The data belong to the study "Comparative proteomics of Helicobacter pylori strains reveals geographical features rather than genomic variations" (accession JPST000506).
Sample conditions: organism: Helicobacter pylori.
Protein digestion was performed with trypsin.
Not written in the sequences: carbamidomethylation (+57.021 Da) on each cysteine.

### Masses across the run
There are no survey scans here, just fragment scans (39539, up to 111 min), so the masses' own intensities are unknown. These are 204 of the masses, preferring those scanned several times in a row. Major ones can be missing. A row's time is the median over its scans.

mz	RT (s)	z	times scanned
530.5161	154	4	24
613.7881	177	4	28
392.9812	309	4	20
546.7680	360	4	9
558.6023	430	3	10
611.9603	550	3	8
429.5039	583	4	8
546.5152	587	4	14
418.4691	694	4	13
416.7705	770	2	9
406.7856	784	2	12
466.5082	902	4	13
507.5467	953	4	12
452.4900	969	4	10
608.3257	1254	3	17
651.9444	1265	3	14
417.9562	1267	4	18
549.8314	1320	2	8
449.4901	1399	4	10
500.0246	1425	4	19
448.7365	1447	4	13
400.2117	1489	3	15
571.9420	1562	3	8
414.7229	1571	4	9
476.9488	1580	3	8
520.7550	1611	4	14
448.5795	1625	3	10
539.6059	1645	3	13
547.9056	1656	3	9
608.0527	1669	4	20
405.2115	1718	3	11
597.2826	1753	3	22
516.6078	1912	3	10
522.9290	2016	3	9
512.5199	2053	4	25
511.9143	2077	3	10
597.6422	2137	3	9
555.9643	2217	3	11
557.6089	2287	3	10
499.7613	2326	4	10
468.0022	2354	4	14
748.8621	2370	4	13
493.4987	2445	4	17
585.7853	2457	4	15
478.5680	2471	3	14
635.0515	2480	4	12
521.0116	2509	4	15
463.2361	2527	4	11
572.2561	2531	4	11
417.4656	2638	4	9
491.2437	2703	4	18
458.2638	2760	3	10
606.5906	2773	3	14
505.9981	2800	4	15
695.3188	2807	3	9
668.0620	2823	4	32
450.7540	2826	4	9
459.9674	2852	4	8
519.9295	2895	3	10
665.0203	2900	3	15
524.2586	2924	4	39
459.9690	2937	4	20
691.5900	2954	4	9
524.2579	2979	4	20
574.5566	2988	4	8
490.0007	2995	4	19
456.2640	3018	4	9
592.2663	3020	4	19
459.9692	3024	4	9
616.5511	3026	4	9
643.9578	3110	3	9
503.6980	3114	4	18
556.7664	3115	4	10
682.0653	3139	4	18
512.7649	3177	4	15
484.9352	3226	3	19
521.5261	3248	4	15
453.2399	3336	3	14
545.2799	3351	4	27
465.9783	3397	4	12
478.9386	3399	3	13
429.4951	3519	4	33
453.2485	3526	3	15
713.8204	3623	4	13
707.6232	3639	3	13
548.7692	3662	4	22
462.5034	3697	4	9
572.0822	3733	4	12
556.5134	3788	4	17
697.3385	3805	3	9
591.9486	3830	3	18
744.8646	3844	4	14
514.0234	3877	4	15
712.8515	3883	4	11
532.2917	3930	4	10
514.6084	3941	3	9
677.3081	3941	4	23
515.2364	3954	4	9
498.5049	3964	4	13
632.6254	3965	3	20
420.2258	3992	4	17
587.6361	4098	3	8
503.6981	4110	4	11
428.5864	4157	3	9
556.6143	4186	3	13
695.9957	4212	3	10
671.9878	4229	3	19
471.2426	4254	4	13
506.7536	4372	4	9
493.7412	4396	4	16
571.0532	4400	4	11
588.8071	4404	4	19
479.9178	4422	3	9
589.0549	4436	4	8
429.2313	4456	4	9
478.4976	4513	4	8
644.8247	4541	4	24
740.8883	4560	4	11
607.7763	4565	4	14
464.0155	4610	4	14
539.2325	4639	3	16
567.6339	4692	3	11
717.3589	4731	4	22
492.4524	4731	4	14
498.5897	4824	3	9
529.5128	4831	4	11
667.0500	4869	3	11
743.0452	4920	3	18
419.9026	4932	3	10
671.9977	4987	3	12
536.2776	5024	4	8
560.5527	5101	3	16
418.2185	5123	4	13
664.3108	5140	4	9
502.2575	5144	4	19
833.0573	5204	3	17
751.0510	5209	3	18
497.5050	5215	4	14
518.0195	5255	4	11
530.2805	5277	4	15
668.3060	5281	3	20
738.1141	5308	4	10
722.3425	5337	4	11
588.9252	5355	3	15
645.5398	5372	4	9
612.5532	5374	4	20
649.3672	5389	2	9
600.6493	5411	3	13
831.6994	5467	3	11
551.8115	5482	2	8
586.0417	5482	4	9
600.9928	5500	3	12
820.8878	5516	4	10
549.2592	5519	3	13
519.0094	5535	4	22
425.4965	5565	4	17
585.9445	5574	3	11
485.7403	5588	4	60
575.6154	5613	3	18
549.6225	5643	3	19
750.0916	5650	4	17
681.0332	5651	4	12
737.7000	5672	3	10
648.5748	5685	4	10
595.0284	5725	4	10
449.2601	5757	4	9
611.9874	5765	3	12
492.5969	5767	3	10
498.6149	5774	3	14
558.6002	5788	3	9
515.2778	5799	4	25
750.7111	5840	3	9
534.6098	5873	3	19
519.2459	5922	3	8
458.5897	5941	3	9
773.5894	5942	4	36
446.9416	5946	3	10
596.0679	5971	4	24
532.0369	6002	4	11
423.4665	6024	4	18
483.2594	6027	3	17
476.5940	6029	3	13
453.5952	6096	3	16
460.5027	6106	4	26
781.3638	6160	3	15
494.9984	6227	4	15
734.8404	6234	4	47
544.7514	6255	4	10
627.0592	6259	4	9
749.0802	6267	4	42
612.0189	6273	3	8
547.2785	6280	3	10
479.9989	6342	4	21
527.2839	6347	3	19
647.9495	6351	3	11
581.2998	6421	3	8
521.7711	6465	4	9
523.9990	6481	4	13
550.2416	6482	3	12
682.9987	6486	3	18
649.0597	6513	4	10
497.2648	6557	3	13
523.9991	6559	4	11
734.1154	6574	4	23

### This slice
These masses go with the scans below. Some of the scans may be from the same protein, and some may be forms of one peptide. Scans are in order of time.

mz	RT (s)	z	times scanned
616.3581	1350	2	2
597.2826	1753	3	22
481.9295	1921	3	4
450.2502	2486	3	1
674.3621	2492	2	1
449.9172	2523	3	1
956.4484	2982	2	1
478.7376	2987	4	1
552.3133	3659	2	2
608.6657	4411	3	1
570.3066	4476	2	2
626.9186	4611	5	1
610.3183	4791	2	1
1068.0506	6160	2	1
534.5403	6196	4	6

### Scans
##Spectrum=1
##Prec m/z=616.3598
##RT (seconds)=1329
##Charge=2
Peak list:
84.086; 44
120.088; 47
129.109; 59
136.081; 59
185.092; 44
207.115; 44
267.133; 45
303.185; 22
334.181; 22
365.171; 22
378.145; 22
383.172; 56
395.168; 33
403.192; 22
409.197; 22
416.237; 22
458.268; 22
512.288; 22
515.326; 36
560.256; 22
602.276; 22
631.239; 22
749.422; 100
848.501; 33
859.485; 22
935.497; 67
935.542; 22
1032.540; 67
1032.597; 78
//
Interpretation: KAPSVSFVLGAR
Chance of being right: 0.99
Protein: tRNA-2-methylthio-N(6)-dimethylallyladenosine synthase (miaB, P56131)
Fragment assignments:
y3	303.185
internal-VSF	334.181
y8-NH3(2+)	416.237
y5	515.326
y7	749.422
y8	848.501
y9	935.542
y10	1032.597

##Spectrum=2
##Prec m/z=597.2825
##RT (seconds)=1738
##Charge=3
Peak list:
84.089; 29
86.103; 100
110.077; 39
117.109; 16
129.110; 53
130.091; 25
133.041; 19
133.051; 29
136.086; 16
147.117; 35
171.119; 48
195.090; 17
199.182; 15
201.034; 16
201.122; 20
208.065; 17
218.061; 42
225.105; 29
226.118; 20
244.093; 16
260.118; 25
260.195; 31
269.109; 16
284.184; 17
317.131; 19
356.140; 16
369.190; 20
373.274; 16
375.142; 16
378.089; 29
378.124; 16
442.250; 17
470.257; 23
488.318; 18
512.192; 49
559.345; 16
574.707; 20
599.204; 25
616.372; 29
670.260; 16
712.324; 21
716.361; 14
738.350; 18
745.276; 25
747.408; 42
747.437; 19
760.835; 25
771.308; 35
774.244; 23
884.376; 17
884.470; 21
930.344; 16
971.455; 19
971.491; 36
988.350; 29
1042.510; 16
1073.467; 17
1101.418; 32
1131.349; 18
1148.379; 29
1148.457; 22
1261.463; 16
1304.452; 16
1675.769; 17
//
Interpretation: IGVCGCTASHMGADILK
Chance of being right: 0.99
Protein: tRNA-2-methylthio-N(6)-dimethylallyladenosine synthase (miaB, P56131)
Fragment assignments:
y1-NH3	130.091
imm(C(cam))	133.041
y1	147.117
b2	171.119
internal-GAD	244.093
y2	260.195
internal-GVC	317.131
internal-SHM	356.140
y3	373.274
internal-CGC	378.089
y4	488.318
y5	559.345
y6	616.372
y7	747.408
y14(2+)	760.835
y8	884.470
y9	971.491
y10	1042.510

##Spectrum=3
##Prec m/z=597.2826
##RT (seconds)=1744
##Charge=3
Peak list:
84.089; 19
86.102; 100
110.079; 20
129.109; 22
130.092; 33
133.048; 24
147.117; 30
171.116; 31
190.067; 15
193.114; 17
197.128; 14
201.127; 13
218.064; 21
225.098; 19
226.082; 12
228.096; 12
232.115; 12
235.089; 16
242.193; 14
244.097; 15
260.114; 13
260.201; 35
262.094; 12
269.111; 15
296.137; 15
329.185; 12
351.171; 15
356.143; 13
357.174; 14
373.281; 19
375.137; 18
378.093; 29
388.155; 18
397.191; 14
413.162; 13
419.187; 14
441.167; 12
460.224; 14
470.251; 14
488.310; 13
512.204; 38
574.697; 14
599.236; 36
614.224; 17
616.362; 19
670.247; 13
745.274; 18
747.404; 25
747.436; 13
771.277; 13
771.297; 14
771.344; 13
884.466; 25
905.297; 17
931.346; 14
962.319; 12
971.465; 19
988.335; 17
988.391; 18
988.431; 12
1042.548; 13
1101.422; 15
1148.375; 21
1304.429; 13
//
The same precursor as scan 2 and at about the same time. The peaks in common include scan 2's b2, y1, y2, y3, y4, y6, y7 and y8.
Interpretation: IGVCGCTASHMGADILK
Chance of being right: 0.99
Protein: tRNA-2-methylthio-N(6)-dimethylallyladenosine synthase (miaB, P56131)
Fragment assignments:
y1	147.117
b2	171.116
a3	242.193
internal-GAD	244.097
y2	260.201
internal-ASH	296.137
internal-SHM	356.143
internal-GADI	357.174
y3	373.281
internal-MGAD	375.137
internal-CGC	378.093
internal-SHMG	413.162
y4	488.310
y6	616.362
y7	747.404
y8	884.466
y9	971.465
y10	1042.548

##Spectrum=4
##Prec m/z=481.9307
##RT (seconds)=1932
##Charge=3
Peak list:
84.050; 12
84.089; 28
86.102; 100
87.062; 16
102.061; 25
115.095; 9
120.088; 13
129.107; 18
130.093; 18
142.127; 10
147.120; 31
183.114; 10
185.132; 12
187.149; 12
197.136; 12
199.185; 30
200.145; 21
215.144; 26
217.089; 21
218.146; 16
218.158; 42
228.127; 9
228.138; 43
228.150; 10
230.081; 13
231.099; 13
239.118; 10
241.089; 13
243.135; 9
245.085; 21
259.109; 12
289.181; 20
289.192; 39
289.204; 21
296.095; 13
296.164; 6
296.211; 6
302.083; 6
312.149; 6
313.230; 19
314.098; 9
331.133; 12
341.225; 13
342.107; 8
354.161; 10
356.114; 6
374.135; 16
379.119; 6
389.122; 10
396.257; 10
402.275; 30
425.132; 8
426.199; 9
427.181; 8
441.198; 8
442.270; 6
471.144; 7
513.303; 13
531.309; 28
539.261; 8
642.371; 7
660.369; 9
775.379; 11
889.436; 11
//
Interpretation: GGIILTNDEEIAAK
Chance of being right: 0.50
Other candidates: GGLILTNDEEIAAK [0.50]
Protein: Serine hydroxymethyltransferase (glyA, P56089)
Fragment assignments (best match):
y1-NH3	130.093
y1	147.120
a3	200.145
y2	218.146
b3	228.138
y3	289.192
a4	313.230
internal-TND	331.133
b4	341.225
y4	402.275
internal-ILTN	442.270
y5-H2O	513.303
y5	531.309
y6-H2O	642.371
y6	660.369
y7	775.379
y8	889.436

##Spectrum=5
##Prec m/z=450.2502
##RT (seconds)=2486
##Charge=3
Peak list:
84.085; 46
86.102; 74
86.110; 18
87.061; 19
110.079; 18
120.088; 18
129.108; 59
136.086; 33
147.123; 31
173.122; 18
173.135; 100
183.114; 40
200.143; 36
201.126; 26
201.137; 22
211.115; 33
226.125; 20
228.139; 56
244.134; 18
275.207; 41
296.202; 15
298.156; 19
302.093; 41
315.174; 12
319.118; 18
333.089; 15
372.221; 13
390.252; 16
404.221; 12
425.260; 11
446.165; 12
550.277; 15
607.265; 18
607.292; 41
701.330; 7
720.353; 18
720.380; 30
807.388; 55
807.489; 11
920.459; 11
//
Interpretation: SLLNISIGCDKK at M+1
Chance of being right: 0.95
Protein: tRNA-2-methylthio-N(6)-dimethylallyladenosine synthase (miaB, P56131)
Fragment assignments:
a2	173.122
b2-H2O	183.114
b2	201.126
y2	275.207
b3-H2O	296.202
internal-NIS	315.174
internal-GCD	333.089
y3-H2O	372.221
y3	390.252
y7(2+)	404.221
y4	550.277
y5	607.292
y6	720.380
y7	807.388
y8	920.459

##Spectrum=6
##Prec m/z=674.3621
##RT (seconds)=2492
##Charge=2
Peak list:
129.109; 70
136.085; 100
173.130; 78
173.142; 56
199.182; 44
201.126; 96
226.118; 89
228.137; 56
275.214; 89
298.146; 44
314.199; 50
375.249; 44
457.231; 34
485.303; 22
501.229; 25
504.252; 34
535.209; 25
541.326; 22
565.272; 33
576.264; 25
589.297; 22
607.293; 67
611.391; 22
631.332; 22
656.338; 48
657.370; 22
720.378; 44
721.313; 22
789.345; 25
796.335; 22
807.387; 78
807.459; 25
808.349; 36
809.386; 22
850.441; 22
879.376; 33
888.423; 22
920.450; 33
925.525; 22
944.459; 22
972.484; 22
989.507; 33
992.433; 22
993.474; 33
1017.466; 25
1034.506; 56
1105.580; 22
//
Interpretation: SLLNISIGCDKK
Chance of being right: 0.99
Protein: tRNA-2-methylthio-N(6)-dimethylallyladenosine synthase (miaB, P56131)
Fragment assignments:
a2	173.130
b2	201.126
y2	275.214
b3	314.199
b5	541.326
y5-H2O	589.297
y5	607.293
y6	720.378
y7	807.387
y9-NH3	1017.466
y9	1034.506

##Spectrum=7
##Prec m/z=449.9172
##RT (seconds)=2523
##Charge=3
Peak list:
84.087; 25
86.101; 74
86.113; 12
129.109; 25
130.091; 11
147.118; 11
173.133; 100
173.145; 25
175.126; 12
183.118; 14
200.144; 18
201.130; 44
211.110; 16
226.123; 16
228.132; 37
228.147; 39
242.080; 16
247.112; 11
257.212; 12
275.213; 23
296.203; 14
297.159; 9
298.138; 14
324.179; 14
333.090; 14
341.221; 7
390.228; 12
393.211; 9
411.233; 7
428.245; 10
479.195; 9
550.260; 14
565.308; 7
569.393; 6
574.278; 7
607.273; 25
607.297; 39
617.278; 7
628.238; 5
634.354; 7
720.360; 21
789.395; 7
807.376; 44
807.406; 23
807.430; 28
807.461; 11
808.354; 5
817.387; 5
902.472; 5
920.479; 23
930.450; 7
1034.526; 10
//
The same neutral mass as scan 6, at another charge. Recurring here: scan 6's b2, y2, y5, y6, y7 and y9.
Interpretation: SLLNISIGCDKK
Chance of being right: 0.99
Protein: tRNA-2-methylthio-N(6)-dimethylallyladenosine synthase (miaB, P56131)
Fragment assignments:
y1-NH3	130.091
y1	147.118
a2	173.133
b2-H2O	183.118
b2	201.130
internal-LN	228.132
y2	275.213
b3-H2O	296.203
internal-GCD	333.090
internal-LLN	341.221
y3	390.228
b4-NH3	411.233
b4	428.245
y4	550.260
y10-H2O(2+)	565.308
y5	607.297
y6	720.360
y7-H2O	789.395
y7	807.406
y8-H2O	902.472
y8	920.479
y9	1034.526

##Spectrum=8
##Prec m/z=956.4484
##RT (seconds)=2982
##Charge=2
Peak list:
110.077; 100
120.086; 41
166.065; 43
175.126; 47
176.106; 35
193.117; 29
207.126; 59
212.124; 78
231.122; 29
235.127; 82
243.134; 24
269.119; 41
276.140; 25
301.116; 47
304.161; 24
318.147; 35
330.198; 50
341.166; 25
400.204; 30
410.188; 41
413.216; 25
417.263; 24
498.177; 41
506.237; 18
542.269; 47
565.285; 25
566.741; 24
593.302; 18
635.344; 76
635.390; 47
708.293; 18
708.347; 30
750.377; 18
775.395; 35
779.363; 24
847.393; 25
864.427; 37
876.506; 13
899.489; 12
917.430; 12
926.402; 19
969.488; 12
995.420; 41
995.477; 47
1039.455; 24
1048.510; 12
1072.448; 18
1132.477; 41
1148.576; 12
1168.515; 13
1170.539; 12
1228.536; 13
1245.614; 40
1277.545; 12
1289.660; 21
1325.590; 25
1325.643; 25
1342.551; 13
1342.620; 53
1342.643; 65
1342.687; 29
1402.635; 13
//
Interpretation: FTSPHPLHMNDAFLER
Chance of being right: 0.99
Protein: a variant or close relative of tRNA-2-methylthio-N(6)-dimethylallyladenosine synthase (miaB, P56131)
Fragment assignments:
y1	175.126
internal-NDA	301.116
y2	304.161
b3-H2O	318.147
y3-NH3	400.204
internal-HMND	498.177
y9(2+)	566.741
y5	635.344
y6	750.377
y7-NH3	847.393
y7	864.427
b8	917.430
y8	995.477
b9	1048.510
y9	1132.477
y10-NH3	1228.536
y10	1245.614
b11	1277.545
y11-NH3	1325.643
y11	1342.643

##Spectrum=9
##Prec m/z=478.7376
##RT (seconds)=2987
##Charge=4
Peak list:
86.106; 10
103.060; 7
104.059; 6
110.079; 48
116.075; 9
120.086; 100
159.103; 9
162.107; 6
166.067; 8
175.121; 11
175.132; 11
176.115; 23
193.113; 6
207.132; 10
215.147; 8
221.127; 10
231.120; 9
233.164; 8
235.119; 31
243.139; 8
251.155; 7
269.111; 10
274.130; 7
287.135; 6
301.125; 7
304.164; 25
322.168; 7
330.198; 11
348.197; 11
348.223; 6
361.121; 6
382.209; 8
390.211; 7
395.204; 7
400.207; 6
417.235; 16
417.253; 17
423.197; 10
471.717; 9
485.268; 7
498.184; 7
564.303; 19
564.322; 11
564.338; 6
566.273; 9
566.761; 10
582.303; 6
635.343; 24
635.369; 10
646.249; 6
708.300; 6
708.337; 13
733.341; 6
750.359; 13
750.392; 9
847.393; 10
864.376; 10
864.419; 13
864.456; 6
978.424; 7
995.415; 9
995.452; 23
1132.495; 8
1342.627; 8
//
Same neutral mass as scan 8, at another charge and at about the same time. Shared peaks include that scan's y1, y2, y5, y6, y7, y9 and y11.
Interpretation: FTSPHPLHMNDAFLER
Chance of being right: 0.99
Protein: a variant or close relative of tRNA-2-methylthio-N(6)-dimethylallyladenosine synthase (miaB, P56131)
Fragment assignments:
y1	175.121
a2	221.127
b2-H2O	231.120
y2-NH3	287.135
y2	304.164
internal-HPL	348.197
internal-MND	361.121
y3-NH3	400.207
y3	417.253
internal-TSPH	423.197
internal-HPLH	485.268
y4	564.322
y9(2+)	566.761
y5	635.343
y6-NH3	733.341
y6	750.392
y7-NH3	847.393
y7	864.419
y8-NH3	978.424
y8	995.452
y9	1132.495
y11	1342.627

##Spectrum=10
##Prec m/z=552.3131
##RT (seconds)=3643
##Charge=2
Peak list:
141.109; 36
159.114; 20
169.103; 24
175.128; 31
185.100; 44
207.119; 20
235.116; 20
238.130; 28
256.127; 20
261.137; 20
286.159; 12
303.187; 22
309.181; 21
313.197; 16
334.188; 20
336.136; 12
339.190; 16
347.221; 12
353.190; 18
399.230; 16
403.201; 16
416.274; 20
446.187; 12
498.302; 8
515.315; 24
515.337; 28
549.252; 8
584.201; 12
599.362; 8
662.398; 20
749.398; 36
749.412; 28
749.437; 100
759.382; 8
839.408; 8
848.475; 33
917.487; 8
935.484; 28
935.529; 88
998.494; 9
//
Relative to scan 1, the neutral mass is about 128.09 Da lighter. The peaks in common include scan 1's y3, y5, y7 and y9.
Interpretation: APSVSFVLGAR
Chance of being right: 0.99
Protein: tRNA-2-methylthio-N(6)-dimethylallyladenosine synthase (miaB, P56131)
Fragment assignments:
a2	141.109
b2	169.103
b3-H2O	238.130
b3	256.127
y3-NH3	286.159
y3	303.187
y4-NH3	399.230
y4	416.274
y5-NH3	498.302
y5	515.337
y6	662.398
y7	749.437
y8	848.475
y9-H2O	917.487
y9	935.529

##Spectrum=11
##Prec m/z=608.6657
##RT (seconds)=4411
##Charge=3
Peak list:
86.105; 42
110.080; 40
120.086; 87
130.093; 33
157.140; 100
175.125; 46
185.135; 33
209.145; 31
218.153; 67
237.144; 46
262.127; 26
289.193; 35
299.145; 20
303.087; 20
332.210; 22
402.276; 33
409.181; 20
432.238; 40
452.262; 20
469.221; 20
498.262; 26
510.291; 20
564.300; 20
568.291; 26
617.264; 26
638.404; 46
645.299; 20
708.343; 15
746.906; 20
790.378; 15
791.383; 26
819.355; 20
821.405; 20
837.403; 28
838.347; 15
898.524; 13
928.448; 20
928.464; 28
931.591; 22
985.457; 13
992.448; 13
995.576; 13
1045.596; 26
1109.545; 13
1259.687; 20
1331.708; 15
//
Interpretation: AIFPGTQGGPLM(ox)HVIAAK
Chance of being right: 0.90
Protein: Serine hydroxymethyltransferase (glyA, P56089)
Fragment assignments:
a2	157.140
b2	185.135
y2	218.153
y3	289.193
b3	332.210
y4	402.276
y6	638.404
y15(2+)	746.906
y8	898.524
y9-CH4SO	931.591
y9	995.576

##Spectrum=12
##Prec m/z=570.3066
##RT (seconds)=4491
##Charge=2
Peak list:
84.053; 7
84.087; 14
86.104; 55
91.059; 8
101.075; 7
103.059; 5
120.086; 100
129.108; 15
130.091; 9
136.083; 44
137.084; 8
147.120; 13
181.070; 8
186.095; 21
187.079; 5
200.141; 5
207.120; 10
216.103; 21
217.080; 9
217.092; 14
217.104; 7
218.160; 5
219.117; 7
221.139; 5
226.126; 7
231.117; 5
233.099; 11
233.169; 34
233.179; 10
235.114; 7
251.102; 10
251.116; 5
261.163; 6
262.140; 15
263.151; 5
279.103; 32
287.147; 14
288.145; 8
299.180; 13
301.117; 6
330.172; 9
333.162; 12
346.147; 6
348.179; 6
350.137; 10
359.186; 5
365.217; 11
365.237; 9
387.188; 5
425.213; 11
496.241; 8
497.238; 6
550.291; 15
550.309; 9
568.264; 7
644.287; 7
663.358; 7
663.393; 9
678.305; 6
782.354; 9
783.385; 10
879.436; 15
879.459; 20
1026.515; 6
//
Interpretation: LFSEIGQFAK
Chance of being right: 0.99
Protein: tRNA-2-methylthio-N(6)-dimethylallyladenosine synthase (miaB, P56131)
Fragment assignments:
y1-NH3	130.091
y2-H2O	200.141
a2	233.169
b2	261.163
b3-H2O	330.172
b3	348.179
y3	365.217
y5	550.291
y6	663.393
y8	879.459
y9	1026.515

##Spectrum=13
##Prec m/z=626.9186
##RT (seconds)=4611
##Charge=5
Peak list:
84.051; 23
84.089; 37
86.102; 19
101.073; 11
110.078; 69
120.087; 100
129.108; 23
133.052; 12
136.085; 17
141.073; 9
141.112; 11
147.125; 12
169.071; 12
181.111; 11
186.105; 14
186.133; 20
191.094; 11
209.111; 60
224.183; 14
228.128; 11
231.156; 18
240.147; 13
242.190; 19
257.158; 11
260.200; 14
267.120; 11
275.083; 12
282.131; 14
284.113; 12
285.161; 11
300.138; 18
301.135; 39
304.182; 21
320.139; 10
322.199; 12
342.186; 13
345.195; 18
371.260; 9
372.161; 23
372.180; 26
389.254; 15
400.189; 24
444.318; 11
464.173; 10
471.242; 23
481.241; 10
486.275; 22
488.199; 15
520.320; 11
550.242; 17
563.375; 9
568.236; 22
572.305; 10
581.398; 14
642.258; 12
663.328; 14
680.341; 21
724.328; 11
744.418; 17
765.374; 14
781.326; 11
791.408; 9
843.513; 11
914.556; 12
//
Interpretation: KLFNCQFANVQAHSGSQANNAVYHALLK
Chance of being right: 0.90
Protein: Serine hydroxymethyltransferase (glyA, P56089)
Fragment assignments:
imm(Q)	101.073
b3-H2O(2+)	186.133
b2-H2O	224.183
b2	242.190
y2	260.200
b3-H2O	371.260
b3	389.254
y4	444.318
b4-NH3	486.275
y5	581.398
b5	663.328
y6	744.418
b6	791.408
y7	843.513
y8	914.556

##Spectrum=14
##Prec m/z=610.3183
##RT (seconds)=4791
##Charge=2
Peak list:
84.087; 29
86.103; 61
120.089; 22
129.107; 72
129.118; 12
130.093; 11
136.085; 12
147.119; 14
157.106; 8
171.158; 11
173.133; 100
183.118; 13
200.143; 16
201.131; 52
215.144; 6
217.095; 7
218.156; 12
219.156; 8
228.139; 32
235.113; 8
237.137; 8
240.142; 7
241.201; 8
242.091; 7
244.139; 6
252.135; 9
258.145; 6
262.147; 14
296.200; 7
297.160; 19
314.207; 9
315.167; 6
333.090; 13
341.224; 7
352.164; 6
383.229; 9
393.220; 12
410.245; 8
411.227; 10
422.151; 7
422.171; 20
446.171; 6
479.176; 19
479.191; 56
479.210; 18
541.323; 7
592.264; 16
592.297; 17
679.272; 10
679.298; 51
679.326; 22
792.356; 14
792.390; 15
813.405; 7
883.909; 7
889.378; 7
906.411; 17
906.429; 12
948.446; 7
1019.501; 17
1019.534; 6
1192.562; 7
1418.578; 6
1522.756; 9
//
Compared with scan 6, this peptide measures about 128.09 Da lighter. Shared peaks include scan 6's b2, b3 and b5. Moved by the same mass: that scan's y7 to 679.298 (y6 here), y9 to 906.429 (y8 here).
Interpretation: SLLNISIGCDK
Chance of being right: 0.99
Protein: tRNA-2-methylthio-N(6)-dimethylallyladenosine synthase (miaB, P56131)
Fragment assignments:
a2	173.133
b2-H2O	183.118
b2	201.131
internal-SIG	258.145
y2	262.147
b3-H2O	296.200
internal-NIS-H2O	297.160
b3	314.207
internal-NIS	315.167
internal-GCD	333.090
b4-H2O	410.245
b4-NH3	411.227
y3	422.171
internal-IGCD	446.171
y4	479.191
b5	541.323
y5	592.264
y6	679.298
y7	792.390
y8-NH3	889.378
y8	906.429
y9	1019.534

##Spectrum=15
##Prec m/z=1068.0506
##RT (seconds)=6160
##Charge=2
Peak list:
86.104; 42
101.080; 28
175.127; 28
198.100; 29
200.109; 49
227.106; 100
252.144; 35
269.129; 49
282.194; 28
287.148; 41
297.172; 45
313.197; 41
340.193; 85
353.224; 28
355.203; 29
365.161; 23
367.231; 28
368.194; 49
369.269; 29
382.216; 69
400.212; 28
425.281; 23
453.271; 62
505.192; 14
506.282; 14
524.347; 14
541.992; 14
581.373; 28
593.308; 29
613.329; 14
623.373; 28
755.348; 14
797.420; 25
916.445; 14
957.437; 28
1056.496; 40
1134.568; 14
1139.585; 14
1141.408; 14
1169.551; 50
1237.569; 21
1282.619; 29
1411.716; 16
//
Interpretation: IAQSVKPEIIVCGFSAYPR
Chance of being right: 0.99
Protein: Serine hydroxymethyltransferase (glyA, P56089)
Fragment assignments:
y1	175.127
b3	313.197
internal-PEI	340.193
internal-KPE	355.203
b4-H2O	382.216
b4	400.212
internal-PEII	453.271
y4	506.282
b11-NH3(2+)	581.373
y5	593.308
y7	797.420
y8	957.437
y9	1056.496
y10	1169.551
y11	1282.619
y12	1411.716

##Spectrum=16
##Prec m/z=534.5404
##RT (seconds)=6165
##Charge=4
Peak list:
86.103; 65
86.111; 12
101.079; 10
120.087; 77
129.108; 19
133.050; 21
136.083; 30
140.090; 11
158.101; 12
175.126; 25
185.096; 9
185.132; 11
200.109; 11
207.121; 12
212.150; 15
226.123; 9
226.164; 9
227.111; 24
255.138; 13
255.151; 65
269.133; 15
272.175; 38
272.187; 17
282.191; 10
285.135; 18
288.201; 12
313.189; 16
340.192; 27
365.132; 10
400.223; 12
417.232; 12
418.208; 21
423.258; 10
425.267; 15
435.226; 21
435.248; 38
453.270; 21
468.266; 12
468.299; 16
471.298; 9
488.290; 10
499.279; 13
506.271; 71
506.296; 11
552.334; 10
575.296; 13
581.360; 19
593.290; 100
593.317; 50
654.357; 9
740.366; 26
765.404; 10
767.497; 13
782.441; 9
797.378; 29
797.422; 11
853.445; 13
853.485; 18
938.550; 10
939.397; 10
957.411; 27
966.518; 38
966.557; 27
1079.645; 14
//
Same neutral mass as scan 15, at another charge and at about the same time. The peaks in common include that scan's b3, y4 and y5.
Interpretation: IAQSVKPEIIVCGFSAYPR
Chance of being right: 0.99
Protein: Serine hydroxymethyltransferase (glyA, P56089)
Fragment assignments:
b2	185.132
y2-NH3	255.151
y2	272.175
b3	313.189
internal-PEI	340.192
internal-CGF	365.132
b4	400.223
y3-NH3	418.208
y3	435.226
internal-PEII	453.270
a5	471.298
b5	499.279
y4	506.271
internal-PEIIV	552.334
y5-H2O	575.296
b11-NH3(2+)	581.360
y5	593.317
y6	740.366
y7	797.378
b8	853.485
y8-H2O	939.397
y8	957.411
b9	966.557
b10	1079.645

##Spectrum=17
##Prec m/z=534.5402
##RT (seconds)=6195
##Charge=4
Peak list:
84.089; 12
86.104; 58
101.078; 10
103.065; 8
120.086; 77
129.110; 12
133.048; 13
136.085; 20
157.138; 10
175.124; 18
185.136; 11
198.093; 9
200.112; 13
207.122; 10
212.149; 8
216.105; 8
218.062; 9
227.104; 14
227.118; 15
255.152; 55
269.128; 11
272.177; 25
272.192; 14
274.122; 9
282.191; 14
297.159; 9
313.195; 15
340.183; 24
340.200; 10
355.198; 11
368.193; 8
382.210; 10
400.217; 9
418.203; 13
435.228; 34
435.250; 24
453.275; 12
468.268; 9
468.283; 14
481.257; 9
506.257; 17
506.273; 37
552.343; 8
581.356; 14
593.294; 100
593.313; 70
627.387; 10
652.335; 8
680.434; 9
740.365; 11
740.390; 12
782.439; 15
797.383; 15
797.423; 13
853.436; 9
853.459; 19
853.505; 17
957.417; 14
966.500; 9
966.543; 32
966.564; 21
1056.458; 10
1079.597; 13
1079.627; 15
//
Same precursor as scan 16. Recurring here: that scan's b10, y2, y3, y4, y5, y6, y7 and y8.
Interpretation: IAQSVKPEIIVCGFSAYPR
Chance of being right: 0.99
Protein: Serine hydroxymethyltransferase (glyA, P56089)
Fragment assignments:
imm(R)	129.110
a2	157.138
y1	175.124
y2-NH3	255.152
y2	272.177
y5(2+)	297.159
b3	313.195
internal-PEI	340.183
internal-KPE	355.198
b4-H2O	382.210
b4	400.217
y3-NH3	418.203
y3	435.228
internal-PEII	453.275
internal-KPEI	468.283
y4	506.273
internal-PEIIV	552.343
b11-NH3(2+)	581.356
y5	593.313
b6	627.387
y6	740.365
y7	797.383
b8	853.459
y8	957.417
b9	966.564
y9	1056.458
b10	1079.627

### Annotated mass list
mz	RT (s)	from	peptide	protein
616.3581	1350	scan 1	KAPSVSFVLGAR	miaB
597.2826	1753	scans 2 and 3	IGVCGCTASHMGADILK	miaB
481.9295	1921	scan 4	GGIILTNDEEIAAK (I or L uncertain)	glyA
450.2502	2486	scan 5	SLLNISIGCDKK at M+1	miaB
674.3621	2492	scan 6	SLLNISIGCDKK	miaB
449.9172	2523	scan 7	SLLNISIGCDKK	miaB
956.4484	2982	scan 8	FTSPHPLHMNDAFLER	a variant or close relative of miaB
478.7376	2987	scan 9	FTSPHPLHMNDAFLER	a variant or close relative of miaB
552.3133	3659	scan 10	APSVSFVLGAR	miaB
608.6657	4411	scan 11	AIFPGTQGGPLM(ox)HVIAAK	glyA
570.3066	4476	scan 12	LFSEIGQFAK	miaB
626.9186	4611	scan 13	KLFNCQFANVQAHSGSQANNAVYHALLK	glyA
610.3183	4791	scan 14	SLLNISIGCDK	miaB
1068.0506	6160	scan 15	IAQSVKPEIIVCGFSAYPR	glyA
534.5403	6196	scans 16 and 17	IAQSVKPEIIVCGFSAYPR	glyA

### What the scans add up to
- Scans 1, 2, 3, 5, 6, 7, 8, 9, 10, 12 and 14: 7 peptides of tRNA-2-methylthio-N(6)-dimethylallyladenosine synthase (miaB, P56131) or of its close relatives.
- Scans 4, 11, 13, 15, 16 and 17: 4 peptides of Serine hydroxymethyltransferase (glyA, P56089). These scans cover residues 81-108, 158-176, 233-246 and 250-267 of its 416 residues.